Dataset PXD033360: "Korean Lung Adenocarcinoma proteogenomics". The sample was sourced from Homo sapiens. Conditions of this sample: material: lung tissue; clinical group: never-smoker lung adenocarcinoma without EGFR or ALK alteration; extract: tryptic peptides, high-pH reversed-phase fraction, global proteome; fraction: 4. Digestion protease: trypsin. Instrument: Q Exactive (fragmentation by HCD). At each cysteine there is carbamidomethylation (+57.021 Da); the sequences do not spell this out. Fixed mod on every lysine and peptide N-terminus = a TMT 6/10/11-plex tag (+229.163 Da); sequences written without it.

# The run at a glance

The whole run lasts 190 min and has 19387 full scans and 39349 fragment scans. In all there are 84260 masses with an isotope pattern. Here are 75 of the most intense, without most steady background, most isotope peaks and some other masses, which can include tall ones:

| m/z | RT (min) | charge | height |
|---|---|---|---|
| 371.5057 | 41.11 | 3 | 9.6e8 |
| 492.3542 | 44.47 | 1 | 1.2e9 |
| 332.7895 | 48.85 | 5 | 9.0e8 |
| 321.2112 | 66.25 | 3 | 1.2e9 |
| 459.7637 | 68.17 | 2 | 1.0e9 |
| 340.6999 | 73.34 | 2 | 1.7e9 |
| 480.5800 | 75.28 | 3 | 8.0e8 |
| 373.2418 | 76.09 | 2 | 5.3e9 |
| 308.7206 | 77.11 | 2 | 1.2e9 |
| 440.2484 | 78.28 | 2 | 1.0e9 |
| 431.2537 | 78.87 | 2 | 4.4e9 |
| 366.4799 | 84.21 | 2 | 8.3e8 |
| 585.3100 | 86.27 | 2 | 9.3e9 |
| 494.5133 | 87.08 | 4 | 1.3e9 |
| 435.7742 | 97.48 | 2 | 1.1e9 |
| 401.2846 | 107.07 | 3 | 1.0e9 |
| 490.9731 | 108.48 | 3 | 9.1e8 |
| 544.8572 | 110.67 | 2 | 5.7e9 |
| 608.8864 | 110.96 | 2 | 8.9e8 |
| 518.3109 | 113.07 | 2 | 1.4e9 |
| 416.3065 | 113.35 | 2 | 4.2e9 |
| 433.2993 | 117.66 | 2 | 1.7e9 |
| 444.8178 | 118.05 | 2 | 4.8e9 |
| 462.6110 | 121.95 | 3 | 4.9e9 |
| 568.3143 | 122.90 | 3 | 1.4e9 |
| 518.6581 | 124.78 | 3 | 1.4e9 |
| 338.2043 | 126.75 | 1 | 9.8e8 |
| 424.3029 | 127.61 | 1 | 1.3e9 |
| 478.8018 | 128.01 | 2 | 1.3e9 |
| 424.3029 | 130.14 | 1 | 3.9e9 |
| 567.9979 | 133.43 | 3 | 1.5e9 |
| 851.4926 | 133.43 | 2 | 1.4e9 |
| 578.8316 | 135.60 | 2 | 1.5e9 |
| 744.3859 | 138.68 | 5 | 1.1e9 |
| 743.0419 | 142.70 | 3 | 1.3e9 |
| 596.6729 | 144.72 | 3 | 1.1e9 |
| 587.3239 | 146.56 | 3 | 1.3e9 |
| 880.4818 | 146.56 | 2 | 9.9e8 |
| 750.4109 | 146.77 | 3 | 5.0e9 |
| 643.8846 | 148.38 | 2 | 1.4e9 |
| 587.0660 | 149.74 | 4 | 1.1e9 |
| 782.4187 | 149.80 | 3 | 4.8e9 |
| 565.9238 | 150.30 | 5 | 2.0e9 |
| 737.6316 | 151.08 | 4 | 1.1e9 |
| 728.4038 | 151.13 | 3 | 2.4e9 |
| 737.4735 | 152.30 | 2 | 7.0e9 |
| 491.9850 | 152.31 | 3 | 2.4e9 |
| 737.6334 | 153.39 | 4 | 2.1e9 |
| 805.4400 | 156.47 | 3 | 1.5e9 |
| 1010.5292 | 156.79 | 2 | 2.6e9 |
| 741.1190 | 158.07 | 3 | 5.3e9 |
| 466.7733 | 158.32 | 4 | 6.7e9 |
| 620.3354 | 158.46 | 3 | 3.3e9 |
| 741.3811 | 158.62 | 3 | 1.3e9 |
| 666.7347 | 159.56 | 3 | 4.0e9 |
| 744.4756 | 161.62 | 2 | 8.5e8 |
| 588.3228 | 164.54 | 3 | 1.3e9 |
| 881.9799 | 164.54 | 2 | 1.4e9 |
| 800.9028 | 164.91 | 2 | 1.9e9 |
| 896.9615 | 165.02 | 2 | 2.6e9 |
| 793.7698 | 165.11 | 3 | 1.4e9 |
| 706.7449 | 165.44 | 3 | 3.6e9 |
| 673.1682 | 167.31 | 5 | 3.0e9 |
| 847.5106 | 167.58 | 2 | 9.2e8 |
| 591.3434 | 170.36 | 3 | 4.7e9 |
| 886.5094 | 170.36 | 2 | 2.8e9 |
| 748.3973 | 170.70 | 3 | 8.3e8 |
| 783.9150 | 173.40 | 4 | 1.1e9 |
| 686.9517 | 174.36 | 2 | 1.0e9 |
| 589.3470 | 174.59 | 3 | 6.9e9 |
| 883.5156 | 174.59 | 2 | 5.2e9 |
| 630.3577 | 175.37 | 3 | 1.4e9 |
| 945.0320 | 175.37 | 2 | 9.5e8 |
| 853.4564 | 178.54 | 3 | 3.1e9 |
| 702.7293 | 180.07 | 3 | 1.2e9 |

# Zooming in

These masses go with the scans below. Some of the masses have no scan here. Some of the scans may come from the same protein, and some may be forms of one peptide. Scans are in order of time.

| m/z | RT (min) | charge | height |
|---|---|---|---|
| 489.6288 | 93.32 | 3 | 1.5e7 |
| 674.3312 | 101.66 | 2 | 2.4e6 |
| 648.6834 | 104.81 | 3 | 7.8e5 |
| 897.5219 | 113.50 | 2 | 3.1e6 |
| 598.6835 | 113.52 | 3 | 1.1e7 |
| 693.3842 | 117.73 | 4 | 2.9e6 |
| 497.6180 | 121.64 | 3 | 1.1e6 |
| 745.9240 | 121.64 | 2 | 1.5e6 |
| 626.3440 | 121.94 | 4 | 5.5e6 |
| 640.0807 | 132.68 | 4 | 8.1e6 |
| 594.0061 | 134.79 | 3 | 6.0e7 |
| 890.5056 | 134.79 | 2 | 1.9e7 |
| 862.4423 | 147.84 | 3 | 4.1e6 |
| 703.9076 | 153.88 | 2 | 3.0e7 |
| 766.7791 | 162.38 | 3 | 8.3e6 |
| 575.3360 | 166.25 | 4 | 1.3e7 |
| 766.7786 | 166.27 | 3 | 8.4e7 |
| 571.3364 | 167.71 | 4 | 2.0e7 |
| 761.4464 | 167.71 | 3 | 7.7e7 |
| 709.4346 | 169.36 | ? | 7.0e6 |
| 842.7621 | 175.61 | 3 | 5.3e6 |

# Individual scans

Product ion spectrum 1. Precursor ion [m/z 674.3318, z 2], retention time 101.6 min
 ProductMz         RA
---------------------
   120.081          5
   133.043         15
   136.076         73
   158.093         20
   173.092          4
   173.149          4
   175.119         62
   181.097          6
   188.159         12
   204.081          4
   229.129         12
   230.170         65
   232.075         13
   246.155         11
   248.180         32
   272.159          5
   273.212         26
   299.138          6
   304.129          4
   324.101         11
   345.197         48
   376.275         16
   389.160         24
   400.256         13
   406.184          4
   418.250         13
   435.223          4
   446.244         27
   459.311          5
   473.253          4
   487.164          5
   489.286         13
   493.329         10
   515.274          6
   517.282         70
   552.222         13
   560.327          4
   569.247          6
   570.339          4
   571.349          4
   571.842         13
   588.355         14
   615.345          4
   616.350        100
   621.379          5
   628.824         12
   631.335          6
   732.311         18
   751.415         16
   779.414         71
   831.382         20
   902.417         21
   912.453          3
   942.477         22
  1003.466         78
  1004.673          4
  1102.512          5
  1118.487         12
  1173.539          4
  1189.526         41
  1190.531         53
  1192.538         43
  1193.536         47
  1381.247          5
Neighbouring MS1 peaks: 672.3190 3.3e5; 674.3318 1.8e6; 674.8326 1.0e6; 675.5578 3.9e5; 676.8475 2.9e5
Best match: DTAVYYCAR
Assignment confidence: confident
Protein: Immunoglobulin gamma-1 heavy chain (P0DOX5) (or a close relative)
Assignments:
mz,ion
175.119,y(1)
246.155,y(2)
406.184,y(3)
569.247,y(4)
732.311,y(5)
831.382,y(6)
902.417,y(7)
1003.466,y(8)
345.197,b(1)
446.244,b(2)
517.282,b(3)
616.350,b(4)
779.414,b(5)
942.477,b(6)
1102.512,b(7)
1173.539,b(8)
158.093,y(1)-NH3
229.129,y(2)-NH3
389.160,y(3)-NH3
552.222,y(4)-NH3
418.250,a(2)
489.286,a(3)
588.355,a(4)
751.415,a(5)
173.092,int. TA
204.081,int. CA-CO
232.075,int. CA
272.159,int. TAV
324.101,int. YC
435.223,int. TAVY
487.164,int. YYC
133.043,immonium C(cam)
136.076,immonium Y
230.170,tag ion

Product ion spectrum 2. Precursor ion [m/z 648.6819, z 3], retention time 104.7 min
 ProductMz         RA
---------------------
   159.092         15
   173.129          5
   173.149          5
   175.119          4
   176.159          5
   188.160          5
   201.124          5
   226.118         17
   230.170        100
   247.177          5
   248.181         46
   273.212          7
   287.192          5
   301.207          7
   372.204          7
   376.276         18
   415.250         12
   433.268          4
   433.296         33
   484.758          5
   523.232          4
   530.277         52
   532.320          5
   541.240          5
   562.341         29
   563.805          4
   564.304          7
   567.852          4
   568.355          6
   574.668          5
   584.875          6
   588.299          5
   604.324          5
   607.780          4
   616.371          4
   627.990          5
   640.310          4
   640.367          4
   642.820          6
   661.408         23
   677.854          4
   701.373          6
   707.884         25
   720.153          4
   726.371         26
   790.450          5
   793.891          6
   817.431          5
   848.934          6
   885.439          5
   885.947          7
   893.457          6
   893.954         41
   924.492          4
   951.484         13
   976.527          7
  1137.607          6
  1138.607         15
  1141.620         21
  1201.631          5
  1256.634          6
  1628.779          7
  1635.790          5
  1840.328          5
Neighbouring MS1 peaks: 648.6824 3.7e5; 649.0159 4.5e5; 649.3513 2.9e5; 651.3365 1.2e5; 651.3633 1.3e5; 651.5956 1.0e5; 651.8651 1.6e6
Best match: GQDGRPQWEVEGK
Assignment confidence: confident
Protein: Nuclear factor of activated T-cells, cytoplasmic 3 (NFATC3, Q12968)
Assignments:
mz,ion
376.276,y(1)
433.296,y(2)
562.341,y(3)
661.408,y(4)
790.450,y(5)
976.527,y(6)
1201.631,y(8)
707.884,y(10)++
287.192,b(1)
415.250,b(2)
530.277,b(3)
372.204,b(5)++
484.758,b(7)++
726.371,b(5)-NH3
951.484,b(7)-NH3
541.240,int. PQWE
640.310,int. PQWEV
159.092,immonium W
230.170,tag ion

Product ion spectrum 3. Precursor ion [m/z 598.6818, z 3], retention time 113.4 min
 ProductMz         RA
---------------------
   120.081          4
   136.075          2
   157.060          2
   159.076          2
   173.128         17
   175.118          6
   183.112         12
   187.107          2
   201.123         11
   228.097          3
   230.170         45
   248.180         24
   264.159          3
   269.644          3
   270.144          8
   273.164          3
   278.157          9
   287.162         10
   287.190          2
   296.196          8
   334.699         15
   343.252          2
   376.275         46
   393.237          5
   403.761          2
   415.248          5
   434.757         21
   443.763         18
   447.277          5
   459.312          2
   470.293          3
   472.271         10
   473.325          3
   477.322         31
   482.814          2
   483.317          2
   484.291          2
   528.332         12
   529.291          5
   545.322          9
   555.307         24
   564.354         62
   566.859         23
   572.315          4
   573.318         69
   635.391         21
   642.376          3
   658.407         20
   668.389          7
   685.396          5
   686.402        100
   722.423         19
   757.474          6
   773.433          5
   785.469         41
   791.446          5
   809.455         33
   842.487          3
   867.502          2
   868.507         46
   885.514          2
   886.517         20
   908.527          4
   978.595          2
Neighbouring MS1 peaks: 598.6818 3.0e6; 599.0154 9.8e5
Best match: GQGTLVTVSSASTK
Assignment confidence: confident
Protein: Immunoglobulin gamma-1 heavy chain (P0DOX5)
Assignments:
mz,ion
376.275,y(1)
477.322,y(2)
564.354,y(3)
635.391,y(4)
722.423,y(5)
809.455,y(6)
908.527,y(7)
287.190,b(1)
415.248,b(2)
472.271,b(3)
573.318,b(4)
686.402,b(5)
785.469,b(6)
886.517,b(7)
459.312,y(2)-H2O
791.446,y(6)-H2O
555.307,b(4)-H2O
668.389,b(5)-H2O
868.507,b(7)-H2O
545.322,a(4)
658.407,a(5)
757.474,a(6)
159.076,int. GT
173.128,int. VT-CO
183.112,int. VT-H2O
187.107,int. VS
201.123,int. VT
230.170,tag ion

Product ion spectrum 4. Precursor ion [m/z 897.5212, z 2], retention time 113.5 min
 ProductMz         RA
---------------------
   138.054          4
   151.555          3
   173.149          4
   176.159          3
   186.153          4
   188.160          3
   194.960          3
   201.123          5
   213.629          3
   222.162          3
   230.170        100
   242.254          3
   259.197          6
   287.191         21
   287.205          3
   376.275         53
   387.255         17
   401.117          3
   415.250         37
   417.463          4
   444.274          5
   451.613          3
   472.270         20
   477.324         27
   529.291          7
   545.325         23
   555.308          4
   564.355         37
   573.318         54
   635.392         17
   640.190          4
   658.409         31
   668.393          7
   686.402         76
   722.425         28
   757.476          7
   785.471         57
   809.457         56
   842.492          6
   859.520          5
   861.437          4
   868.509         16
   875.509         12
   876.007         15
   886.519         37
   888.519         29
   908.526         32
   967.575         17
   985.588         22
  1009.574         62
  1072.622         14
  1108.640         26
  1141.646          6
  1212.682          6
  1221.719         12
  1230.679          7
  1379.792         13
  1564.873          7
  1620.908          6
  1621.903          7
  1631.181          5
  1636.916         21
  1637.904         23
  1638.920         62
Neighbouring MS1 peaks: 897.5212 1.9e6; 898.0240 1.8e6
Same neutral mass as scan 3, at another charge and at about the same time. Shared peaks include scan 3's b(7), y(1), y(2), y(3), y(4), y(5), y(6) and y(7).
Best match: GQGTLVTVSSASTK
Assignment confidence: confident
Protein: Immunoglobulin gamma-1 heavy chain (P0DOX5)
Assignments:
mz,ion
376.275,y(1)
477.324,y(2)
564.355,y(3)
635.392,y(4)
722.425,y(5)
809.457,y(6)
908.526,y(7)
1009.574,y(8)
1108.640,y(9)
1221.719,y(10)
1379.792,y(12)
287.191,b(1)
415.250,b(2)
472.270,b(3)
573.318,b(4)
686.402,b(5)
785.471,b(6)
886.519,b(7)
985.588,b(8)
1072.622,b(9)
1230.679,b(11)
555.308,b(4)-H2O
668.393,b(5)-H2O
868.509,b(7)-H2O
967.575,b(8)-H2O
1141.646,b(10)-H2O
1212.682,b(11)-H2O
259.197,a(1)
387.255,a(2)
444.274,a(3)
545.325,a(4)
658.409,a(5)
757.476,a(6)
888.519,prec-H2O++
201.123,int. VT
230.170,tag ion

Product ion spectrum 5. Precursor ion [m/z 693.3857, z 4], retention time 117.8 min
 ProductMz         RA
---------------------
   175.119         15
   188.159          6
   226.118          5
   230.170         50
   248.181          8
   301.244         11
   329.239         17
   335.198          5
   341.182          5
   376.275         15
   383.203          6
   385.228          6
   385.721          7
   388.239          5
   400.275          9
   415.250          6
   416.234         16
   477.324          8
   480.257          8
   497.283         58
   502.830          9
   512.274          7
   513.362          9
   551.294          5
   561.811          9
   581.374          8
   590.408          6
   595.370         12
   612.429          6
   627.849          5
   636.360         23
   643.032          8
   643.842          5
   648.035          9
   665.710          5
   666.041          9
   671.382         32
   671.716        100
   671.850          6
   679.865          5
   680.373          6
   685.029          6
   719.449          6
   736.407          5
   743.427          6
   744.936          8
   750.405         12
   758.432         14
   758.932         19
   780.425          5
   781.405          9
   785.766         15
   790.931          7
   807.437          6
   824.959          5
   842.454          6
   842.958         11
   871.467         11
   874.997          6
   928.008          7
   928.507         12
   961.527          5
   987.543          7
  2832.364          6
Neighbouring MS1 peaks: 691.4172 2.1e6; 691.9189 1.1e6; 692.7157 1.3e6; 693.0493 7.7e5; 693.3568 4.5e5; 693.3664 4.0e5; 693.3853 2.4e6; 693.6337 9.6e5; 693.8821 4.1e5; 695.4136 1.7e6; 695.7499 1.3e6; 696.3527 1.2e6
Best match: GQ[+0.9840]PREPQVYTLPPSRDELTK
Assignment confidence: fairly confident
Protein: Immunoglobulin gamma-1 heavy chain (P0DOX5) (or a close relative)
Assignments:
mz,ion
376.275,y(1)
477.324,y(2)
590.408,y(3)
719.449,y(4)
636.360,y(9)++
743.427,y(11)++
824.959,y(12)++
785.766,y(18)+++
416.234,b(2)
335.198,b(4)++
512.274,b(7)++
561.811,b(8)++
750.405,b(11)++
627.849,y(9)-NH3++
780.425,b(5)-H2O
781.405,b(5)-NH3
388.239,a(2)
383.203,int. Q[+0.9840]PR
480.257,int. PREP
230.170,tag ion

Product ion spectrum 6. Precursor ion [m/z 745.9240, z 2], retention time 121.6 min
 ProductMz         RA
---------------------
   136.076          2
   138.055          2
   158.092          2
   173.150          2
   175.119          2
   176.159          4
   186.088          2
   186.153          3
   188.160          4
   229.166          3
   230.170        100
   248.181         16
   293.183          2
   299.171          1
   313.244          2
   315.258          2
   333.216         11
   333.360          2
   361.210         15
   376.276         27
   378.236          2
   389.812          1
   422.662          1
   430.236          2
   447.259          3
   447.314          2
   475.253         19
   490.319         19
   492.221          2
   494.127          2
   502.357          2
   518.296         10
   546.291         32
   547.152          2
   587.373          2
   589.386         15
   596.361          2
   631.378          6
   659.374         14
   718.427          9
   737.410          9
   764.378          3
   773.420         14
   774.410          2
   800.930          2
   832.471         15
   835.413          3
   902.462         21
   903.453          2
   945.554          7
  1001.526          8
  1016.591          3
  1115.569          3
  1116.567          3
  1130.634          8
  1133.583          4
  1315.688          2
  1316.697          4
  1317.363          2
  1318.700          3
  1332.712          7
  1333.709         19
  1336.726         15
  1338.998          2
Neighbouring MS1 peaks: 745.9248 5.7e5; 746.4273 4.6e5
Best match: MNALNEVNK
Assignment confidence: confident
Protein: Ubiquitin carboxyl-terminal hydrolase 9X (USP9X, Q93008)
Assignments:
mz,ion
376.276,y(1)
490.319,y(2)
589.386,y(3)
718.427,y(4)
832.471,y(5)
945.554,y(6)
1016.591,y(7)
1130.634,y(8)
361.210,b(1)
475.253,b(2)
546.291,b(3)
659.374,b(4)
773.420,b(5)
902.462,b(6)
1001.526,b(7)
1115.569,b(8)
333.216,a(1)
447.259,a(2)
518.296,a(3)
631.378,a(4)
737.410,prec-NH3++
158.092,int. NA-CO
186.088,int. NA
299.171,int. NAL
230.170,tag ion
1116.567,b(8) iso1

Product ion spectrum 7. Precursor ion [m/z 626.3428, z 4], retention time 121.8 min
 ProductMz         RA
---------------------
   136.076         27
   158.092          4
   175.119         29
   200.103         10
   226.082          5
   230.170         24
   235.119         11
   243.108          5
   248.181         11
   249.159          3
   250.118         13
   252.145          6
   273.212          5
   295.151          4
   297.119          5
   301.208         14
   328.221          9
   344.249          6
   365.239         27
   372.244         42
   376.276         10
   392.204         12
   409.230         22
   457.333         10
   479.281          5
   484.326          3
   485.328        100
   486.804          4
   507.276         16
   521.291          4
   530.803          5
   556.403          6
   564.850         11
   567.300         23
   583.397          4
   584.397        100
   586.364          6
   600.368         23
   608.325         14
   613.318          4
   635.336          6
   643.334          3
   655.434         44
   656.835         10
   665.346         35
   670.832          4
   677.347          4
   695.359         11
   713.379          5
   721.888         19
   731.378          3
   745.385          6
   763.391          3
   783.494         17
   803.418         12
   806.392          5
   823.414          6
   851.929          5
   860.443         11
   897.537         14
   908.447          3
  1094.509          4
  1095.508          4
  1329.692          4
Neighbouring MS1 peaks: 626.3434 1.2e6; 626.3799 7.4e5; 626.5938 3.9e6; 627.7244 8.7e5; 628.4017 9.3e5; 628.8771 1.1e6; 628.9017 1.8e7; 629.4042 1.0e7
Best match: no reliable match

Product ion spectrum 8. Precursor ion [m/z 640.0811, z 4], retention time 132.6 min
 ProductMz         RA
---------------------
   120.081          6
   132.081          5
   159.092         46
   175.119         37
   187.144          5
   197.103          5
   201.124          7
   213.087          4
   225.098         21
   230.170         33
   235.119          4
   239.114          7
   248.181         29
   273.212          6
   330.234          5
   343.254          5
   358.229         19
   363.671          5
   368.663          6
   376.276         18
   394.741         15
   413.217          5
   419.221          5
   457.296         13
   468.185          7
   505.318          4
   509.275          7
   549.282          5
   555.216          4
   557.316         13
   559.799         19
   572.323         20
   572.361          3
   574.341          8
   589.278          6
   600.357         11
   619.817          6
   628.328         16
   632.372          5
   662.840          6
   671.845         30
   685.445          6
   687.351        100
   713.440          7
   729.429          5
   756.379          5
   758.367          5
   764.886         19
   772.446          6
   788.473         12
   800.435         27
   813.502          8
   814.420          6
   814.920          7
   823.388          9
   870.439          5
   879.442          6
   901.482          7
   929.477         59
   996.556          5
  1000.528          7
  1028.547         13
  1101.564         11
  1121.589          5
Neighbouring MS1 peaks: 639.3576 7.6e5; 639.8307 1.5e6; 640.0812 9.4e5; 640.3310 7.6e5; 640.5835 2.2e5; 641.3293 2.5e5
Best match: QVDDLEVWSHTNDTIGSVRR selected as M+1
Assignment confidence: confident
Protein: Ubiquitin carboxyl-terminal hydrolase 9X (USP9X, Q93008)
Assignments:
mz,ion
175.119,y(1)
574.341,y(5)
788.473,y(7)
394.741,y(7)++
509.275,y(9)++
559.799,y(10)++
628.328,y(11)++
419.221,y(11)+++
671.845,y(12)++
764.886,y(13)++
814.420,y(14)++
358.229,b(1)
457.296,b(2)
572.323,b(3)
687.351,b(4)
800.435,b(5)
929.477,b(6)
1028.547,b(7)
557.316,y(5)-NH3
1101.564,y(10)-NH3
619.817,y(11)-NH3++
662.840,y(12)-H2O++
330.234,a(1)
901.482,a(6)
197.103,int. SH-CO
225.098,int. SH
239.114,int. HT
468.185,int. HTND
159.092,immonium W
230.170,tag ion
814.920,y(14)++ iso1

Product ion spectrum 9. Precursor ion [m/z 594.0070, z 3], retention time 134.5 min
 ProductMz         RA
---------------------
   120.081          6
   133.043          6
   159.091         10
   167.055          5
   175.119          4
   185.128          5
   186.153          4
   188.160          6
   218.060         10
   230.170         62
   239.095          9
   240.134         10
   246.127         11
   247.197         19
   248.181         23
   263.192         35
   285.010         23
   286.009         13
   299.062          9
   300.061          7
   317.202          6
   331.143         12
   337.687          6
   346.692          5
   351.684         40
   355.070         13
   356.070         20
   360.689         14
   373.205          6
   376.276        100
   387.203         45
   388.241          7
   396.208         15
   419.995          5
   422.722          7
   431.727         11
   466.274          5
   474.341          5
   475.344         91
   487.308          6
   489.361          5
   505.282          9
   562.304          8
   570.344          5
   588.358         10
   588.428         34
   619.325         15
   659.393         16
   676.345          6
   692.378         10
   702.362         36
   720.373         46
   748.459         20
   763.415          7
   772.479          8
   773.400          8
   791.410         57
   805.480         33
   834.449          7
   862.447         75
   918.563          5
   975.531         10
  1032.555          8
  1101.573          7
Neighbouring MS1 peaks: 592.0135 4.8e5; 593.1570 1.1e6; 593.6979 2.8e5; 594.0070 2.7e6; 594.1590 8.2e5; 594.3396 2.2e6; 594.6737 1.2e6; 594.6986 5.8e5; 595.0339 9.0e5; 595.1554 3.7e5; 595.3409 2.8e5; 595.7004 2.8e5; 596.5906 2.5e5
Best match: STSGGTAALGCLVK
Assignment confidence: confident
Protein: Immunoglobulin gamma-1 heavy chain (P0DOX5) (or a close relative)
Assignments:
mz,ion
376.276,y(1)
475.344,y(2)
588.428,y(3)
748.459,y(4)
805.480,y(5)
918.563,y(6)
317.202,b(1)
505.282,b(3)
562.304,b(4)
619.325,b(5)
720.373,b(6)
791.410,b(7)
862.447,b(8)
975.531,b(9)
1032.555,b(10)
702.362,b(6)-H2O
773.400,b(7)-H2O
692.378,a(6)
763.415,a(7)
834.449,a(8)
185.128,int. AL
218.060,int. GC
331.143,int. LGC
133.043,immonium C(cam)
230.170,tag ion

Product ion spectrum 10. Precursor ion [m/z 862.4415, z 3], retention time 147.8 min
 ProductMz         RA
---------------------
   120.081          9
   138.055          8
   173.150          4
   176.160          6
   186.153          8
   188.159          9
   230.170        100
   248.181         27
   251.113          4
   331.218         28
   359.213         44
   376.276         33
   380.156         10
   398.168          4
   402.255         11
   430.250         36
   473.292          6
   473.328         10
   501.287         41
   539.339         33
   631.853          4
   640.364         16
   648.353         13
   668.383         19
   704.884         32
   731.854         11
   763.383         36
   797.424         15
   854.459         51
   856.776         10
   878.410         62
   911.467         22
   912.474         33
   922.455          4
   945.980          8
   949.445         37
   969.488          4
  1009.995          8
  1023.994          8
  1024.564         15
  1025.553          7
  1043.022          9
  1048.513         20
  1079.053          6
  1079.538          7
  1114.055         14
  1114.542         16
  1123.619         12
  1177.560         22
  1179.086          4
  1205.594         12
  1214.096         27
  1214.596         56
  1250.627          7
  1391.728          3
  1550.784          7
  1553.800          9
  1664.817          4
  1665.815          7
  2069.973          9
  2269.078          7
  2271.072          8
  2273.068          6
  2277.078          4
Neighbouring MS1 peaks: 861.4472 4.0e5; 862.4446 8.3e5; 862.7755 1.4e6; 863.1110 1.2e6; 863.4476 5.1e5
Best match: EAAFDDAVEERVINEEYK
Assignment confidence: confident
Protein: Histone-binding protein RBBP4 (RBBP4, Q09028)
Assignments:
mz,ion
376.276,y(1)
539.339,y(2)
668.383,y(3)
797.424,y(4)
911.467,y(5)
1123.619,y(7)
640.364,y(8)++
704.884,y(9)++
854.459,y(12)++
969.488,y(14)++
1043.022,y(15)++
1114.055,y(17)++
359.213,b(1)
430.250,b(2)
501.287,b(3)
648.353,b(4)
763.383,b(5)
878.410,b(6)
949.445,b(7)
1048.513,b(8)
1177.560,b(9)
731.854,b(11)++
1023.994,b(16)++
631.853,y(8)-NH3++
1391.728,y(9)-NH3
331.218,a(1)
402.255,a(2)
473.292,a(3)
120.081,immonium F
230.170,tag ion

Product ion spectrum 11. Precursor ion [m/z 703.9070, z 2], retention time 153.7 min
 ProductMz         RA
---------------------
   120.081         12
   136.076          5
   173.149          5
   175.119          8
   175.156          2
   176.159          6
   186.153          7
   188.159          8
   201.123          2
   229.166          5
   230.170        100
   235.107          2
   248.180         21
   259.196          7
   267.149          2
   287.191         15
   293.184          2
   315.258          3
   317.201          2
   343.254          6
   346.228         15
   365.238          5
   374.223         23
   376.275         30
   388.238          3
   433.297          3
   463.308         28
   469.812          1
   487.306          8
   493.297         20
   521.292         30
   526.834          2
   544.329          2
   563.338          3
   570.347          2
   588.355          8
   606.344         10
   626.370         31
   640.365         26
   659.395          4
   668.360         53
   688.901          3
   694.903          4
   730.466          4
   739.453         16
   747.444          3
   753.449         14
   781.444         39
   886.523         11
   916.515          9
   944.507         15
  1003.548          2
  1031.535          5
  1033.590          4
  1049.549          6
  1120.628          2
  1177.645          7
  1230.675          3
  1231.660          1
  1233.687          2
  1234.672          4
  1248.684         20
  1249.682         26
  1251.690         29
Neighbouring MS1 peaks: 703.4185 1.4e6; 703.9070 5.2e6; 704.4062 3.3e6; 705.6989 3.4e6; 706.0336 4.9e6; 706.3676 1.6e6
Best match: GSFFLYSK
Assignment confidence: confident
Protein: Immunoglobulin gamma-1 heavy chain (P0DOX5) (or a close relative)
Assignments:
mz,ion
376.275,y(1)
463.308,y(2)
626.370,y(3)
739.453,y(4)
886.523,y(5)
1033.590,y(6)
1120.628,y(7)
287.191,b(1)
374.223,b(2)
521.292,b(3)
668.360,b(4)
781.444,b(5)
944.507,b(6)
1031.535,b(7)
259.196,a(1)
346.228,a(2)
493.297,a(3)
640.365,a(4)
753.449,a(5)
916.515,a(6)
1003.548,a(7)
694.903,prec-H2O++
235.107,int. SF
120.081,immonium F
136.076,immonium Y
230.170,tag ion

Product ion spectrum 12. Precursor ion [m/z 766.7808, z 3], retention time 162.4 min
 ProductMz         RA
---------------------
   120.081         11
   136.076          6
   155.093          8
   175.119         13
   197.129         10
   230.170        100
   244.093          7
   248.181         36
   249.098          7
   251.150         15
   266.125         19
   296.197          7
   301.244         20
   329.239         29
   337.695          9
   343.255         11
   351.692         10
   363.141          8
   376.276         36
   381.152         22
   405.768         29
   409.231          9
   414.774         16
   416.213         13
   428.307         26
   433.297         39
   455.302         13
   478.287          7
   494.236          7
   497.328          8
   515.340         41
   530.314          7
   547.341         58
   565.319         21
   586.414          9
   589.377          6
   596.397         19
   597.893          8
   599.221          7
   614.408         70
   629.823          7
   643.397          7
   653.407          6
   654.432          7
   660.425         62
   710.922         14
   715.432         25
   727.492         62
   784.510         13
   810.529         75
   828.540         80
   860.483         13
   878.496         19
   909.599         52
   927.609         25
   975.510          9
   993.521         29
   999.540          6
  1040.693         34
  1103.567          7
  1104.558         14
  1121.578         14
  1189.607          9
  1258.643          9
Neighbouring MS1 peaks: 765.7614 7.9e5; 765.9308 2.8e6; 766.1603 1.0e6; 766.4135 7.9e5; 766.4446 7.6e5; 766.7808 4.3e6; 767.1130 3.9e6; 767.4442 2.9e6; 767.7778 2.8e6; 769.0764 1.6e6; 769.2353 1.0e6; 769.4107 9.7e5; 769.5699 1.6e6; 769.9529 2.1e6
Best match: VVSVLTVLHQDW[+31.9898]LNGK
Assignment confidence: fairly confident
Protein: Immunoglobulin gamma-1 heavy chain (P0DOX5) (or a close relative)
Assignments:
mz,ion
376.276,y(1)
433.297,y(2)
547.341,y(3)
660.425,y(4)
878.496,y(5)
993.521,y(6)
1121.578,y(7)
1258.643,y(8)
629.823,y(8)++
329.239,b(1)
428.307,b(2)
515.340,b(3)
614.408,b(4)
727.492,b(5)
828.540,b(6)
927.609,b(7)
1040.693,b(8)
589.377,b(9)++
653.407,b(10)++
710.922,b(11)++
530.314,y(3)-NH3
643.397,y(4)-NH3
975.510,y(6)-H2O
1103.567,y(7)-H2O
1104.558,y(7)-NH3
497.328,b(3)-H2O
596.397,b(4)-H2O
810.529,b(6)-H2O
909.599,b(7)-H2O
301.244,a(1)
586.414,a(4)
244.093,int. QD
251.150,int. LH
266.125,int. HQ
381.152,int. HQD
494.236,int. LHQD
599.221,int. HQDW[+31.9898]
230.170,tag ion

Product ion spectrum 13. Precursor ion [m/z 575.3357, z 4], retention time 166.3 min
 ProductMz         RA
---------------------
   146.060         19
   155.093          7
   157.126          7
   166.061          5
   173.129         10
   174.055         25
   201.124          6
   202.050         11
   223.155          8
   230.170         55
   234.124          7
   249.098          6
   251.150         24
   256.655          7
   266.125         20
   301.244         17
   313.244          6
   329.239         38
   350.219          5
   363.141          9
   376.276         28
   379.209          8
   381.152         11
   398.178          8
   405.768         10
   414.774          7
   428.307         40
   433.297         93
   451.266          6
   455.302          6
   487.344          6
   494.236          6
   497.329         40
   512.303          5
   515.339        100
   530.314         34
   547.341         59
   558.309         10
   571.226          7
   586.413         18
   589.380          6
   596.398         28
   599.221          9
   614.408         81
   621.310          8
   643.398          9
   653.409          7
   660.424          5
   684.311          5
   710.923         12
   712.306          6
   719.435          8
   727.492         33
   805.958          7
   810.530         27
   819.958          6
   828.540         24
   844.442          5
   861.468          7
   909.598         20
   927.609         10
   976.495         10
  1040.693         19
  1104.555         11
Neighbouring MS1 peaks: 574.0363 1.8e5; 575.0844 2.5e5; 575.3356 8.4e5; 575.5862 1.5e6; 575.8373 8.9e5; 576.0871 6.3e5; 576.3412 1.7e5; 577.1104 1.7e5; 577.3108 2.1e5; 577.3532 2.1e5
Same neutral mass as scan 12, at another charge, but 4 min later. Recurring here: that scan's b(8), b(9)++, b(10)++, b(11)++, y(1), y(2), y(3) and y(4).
Best match: VVSVLTVLHQDW[+31.9898]LNGK
Assignment confidence: fairly confident
Protein: Immunoglobulin gamma-1 heavy chain (P0DOX5) (or a close relative)
Assignments:
mz,ion
376.276,y(1)
433.297,y(2)
547.341,y(3)
660.424,y(4)
329.239,b(1)
428.307,b(2)
515.339,b(3)
614.408,b(4)
727.492,b(5)
828.540,b(6)
927.609,b(7)
1040.693,b(8)
589.380,b(9)++
653.409,b(10)++
710.923,b(11)++
819.958,b(12)++
530.314,y(3)-NH3
643.398,y(4)-NH3
861.468,y(5)-NH3
976.495,y(6)-NH3
1104.555,y(7)-NH3
621.310,y(8)-NH3++
497.329,b(3)-H2O
596.398,b(4)-H2O
810.530,b(6)-H2O
909.598,b(7)-H2O
301.244,a(1)
487.344,a(3)
586.413,a(4)
173.129,int. TV-CO
201.124,int. TV
223.155,int. LH-CO
251.150,int. LH
266.125,int. HQ
350.219,int. VLH
379.209,int. LHQ
381.152,int. HQD
451.266,int. TVLH
494.236,int. LHQD
599.221,int. HQDW[+31.9898]
230.170,tag ion

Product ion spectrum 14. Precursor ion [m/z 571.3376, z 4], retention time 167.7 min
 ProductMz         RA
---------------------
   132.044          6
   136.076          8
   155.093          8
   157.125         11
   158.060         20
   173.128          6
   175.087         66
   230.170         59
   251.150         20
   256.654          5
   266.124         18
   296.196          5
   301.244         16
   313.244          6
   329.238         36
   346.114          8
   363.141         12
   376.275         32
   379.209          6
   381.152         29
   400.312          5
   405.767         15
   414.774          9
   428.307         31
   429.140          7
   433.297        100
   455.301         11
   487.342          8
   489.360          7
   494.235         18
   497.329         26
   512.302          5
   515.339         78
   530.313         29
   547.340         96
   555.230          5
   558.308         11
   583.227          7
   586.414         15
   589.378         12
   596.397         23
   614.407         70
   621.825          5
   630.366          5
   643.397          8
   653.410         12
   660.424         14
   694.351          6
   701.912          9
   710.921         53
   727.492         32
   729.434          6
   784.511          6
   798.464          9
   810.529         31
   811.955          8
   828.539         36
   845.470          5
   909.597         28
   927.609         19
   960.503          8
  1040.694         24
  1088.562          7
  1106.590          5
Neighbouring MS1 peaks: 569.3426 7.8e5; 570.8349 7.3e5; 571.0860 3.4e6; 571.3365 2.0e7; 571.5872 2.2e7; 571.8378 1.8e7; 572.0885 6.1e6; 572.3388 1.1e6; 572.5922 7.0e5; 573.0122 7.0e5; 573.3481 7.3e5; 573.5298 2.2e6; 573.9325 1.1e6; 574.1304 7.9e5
Relative to scan 13, this peptide measures about 15.99 Da lighter. Shared peaks include that scan's b(8), b(9)++, b(10)++, b(11)++, y(1), y(2), y(3) and y(4). Moved by the same mass, divided by the ion's charge: scan 13's b(12)++ to 811.955.
Best match: VVSVLTVLHQDW[+15.9949]LNGK
Assignment confidence: fairly confident
Protein: Immunoglobulin gamma-1 heavy chain (P0DOX5) (or a close relative)
Assignments:
mz,ion
376.275,y(1)
433.297,y(2)
547.340,y(3)
660.424,y(4)
621.825,y(8)++
329.238,b(1)
428.307,b(2)
515.339,b(3)
614.407,b(4)
727.492,b(5)
828.539,b(6)
927.609,b(7)
1040.694,b(8)
589.378,b(9)++
653.410,b(10)++
710.921,b(11)++
811.955,b(12)++
530.313,y(3)-NH3
643.397,y(4)-NH3
845.470,y(5)-NH3
960.503,y(6)-NH3
1088.562,y(7)-NH3
497.329,b(3)-H2O
596.397,b(4)-H2O
810.529,b(6)-H2O
909.597,b(7)-H2O
701.912,b(11)-H2O++
301.244,a(1)
400.312,a(2)
487.342,a(3)
586.414,a(4)
251.150,int. LH
266.124,int. HQ
379.209,int. LHQ
381.152,int. HQD
494.235,int. LHQD
583.227,int. HQDW[+15.9949]
230.170,tag ion

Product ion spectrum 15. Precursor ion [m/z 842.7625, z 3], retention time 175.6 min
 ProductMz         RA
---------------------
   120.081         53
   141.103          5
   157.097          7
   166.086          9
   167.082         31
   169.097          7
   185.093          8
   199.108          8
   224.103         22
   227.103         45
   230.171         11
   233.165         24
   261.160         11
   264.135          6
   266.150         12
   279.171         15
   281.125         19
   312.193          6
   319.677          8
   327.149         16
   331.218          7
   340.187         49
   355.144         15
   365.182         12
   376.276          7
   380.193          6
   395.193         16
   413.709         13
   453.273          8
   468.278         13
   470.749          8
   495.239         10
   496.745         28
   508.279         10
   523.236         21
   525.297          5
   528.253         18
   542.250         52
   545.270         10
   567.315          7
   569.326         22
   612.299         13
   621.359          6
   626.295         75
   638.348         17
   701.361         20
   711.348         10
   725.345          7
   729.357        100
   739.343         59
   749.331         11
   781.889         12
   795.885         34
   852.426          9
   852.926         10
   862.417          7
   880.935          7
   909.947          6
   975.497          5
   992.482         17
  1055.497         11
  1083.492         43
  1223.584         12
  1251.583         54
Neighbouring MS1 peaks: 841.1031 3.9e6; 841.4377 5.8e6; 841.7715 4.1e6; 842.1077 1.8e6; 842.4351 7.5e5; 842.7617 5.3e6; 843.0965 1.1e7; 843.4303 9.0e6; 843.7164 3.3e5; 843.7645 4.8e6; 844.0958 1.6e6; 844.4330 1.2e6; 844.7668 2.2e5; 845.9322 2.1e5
Best match: THTCPPCPAPELLGGPSVFLF
Assignment confidence: confident
Protein: Immunoglobulin gamma-1 heavy chain (P0DOX5) (or a close relative)
Assignments:
mz,ion
166.086,y(1)
279.171,y(2)
331.218,b(1)
468.278,b(2)
569.326,b(3)
729.357,b(4)
365.182,b(4)++
413.709,b(5)++
1083.492,b(7)
542.250,b(7)++
1251.583,b(9)
626.295,b(9)++
739.343,b(11)++
795.885,b(12)++
852.426,b(13)++
880.935,b(14)++
261.160,y(2)-H2O
711.348,b(4)-H2O
992.482,b(17)-H2O++
701.361,a(4)
1055.497,a(7)
1223.584,a(9)
141.103,int. PA-CO
157.097,int. PS-CO
167.082,int. PS-H2O
169.097,int. PA
185.093,int. PS
199.108,int. PE-CO
227.103,int. PE
266.150,int. PAP
340.187,int. PEL
355.144,int. CPP
395.193,int. PAPE
453.273,int. PELL
508.279,int. PAPEL
523.236,int. PPCPA
567.315,int. PELLGG
621.359,int. PAPELL
120.081,immonium F
230.171,tag ion
852.926,b(13)++ iso1

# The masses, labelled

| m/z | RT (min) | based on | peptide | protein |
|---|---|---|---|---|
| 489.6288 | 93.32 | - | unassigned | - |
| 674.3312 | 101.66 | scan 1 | DTAVYYCAR | Immunoglobulin gamma-1 heavy chain (P0DOX5) (or a close relative) |
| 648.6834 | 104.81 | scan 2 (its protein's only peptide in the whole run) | GQDGRPQWEVEGK | NFATC3 (rests on one peptide) |
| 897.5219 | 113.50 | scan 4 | GQGTLVTVSSASTK | Immunoglobulin gamma-1 heavy chain (P0DOX5) |
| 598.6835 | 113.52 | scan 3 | GQGTLVTVSSASTK | Immunoglobulin gamma-1 heavy chain (P0DOX5) |
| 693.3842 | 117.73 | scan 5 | GQ[+0.9840]PREPQVYTLPPSRDELTK | Immunoglobulin gamma-1 heavy chain (P0DOX5) (or a close relative) |
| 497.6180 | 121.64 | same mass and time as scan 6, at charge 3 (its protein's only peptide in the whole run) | MNALNEVNK | USP9X (rests on one peptide) |
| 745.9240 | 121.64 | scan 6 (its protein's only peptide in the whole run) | MNALNEVNK | USP9X (rests on one peptide) |
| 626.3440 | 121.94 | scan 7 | unassigned | - |
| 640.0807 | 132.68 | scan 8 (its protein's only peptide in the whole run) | QVDDLEVWSHTNDTIGSVRR selected as M+1 | USP9X (rests on one peptide) |
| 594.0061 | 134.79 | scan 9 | STSGGTAALGCLVK | Immunoglobulin gamma-1 heavy chain (P0DOX5) (or a close relative) |
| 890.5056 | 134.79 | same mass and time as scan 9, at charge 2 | STSGGTAALGCLVK | Immunoglobulin gamma-1 heavy chain (P0DOX5) (or a close relative) |
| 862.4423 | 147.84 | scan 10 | EAAFDDAVEERVINEEYK | RBBP4 |
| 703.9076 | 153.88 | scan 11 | GSFFLYSK | Immunoglobulin gamma-1 heavy chain (P0DOX5) (or a close relative) |
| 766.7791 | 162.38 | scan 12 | VVSVLTVLHQDW[+31.9898]LNGK | Immunoglobulin gamma-1 heavy chain (P0DOX5) (or a close relative) |
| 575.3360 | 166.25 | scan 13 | VVSVLTVLHQDW[+31.9898]LNGK | Immunoglobulin gamma-1 heavy chain (P0DOX5) (or a close relative) |
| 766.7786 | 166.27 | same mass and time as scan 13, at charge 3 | VVSVLTVLHQDW[+31.9898]LNGK | Immunoglobulin gamma-1 heavy chain (P0DOX5) (or a close relative) |
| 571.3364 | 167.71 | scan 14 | VVSVLTVLHQDW[+15.9949]LNGK | Immunoglobulin gamma-1 heavy chain (P0DOX5) (or a close relative) |
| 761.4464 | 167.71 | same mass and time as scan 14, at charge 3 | VVSVLTVLHQDW[+15.9949]LNGK | Immunoglobulin gamma-1 heavy chain (P0DOX5) (or a close relative) |
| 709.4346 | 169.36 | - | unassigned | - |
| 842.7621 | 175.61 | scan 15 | THTCPPCPAPELLGGPSVFLF | Immunoglobulin gamma-1 heavy chain (P0DOX5) (or a close relative) |

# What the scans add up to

- Scans 1, 3, 4, 5, 9, 11, 12, 13, 14 and 15: 7 peptides of Immunoglobulin gamma-1 heavy chain (P0DOX5). These scans cover residues 90-98, 110-123, 136-149, 225-245, 304-319, 343-362 and 404-411 of its 449 residues. 6 of the peptides could also come from a close relative.
- Scans 6 and 8: 2 peptides of Ubiquitin carboxyl-terminal hydrolase 9X (USP9X, Q93008). These scans cover residues 352-360 and 898-917 of its 2554 residues.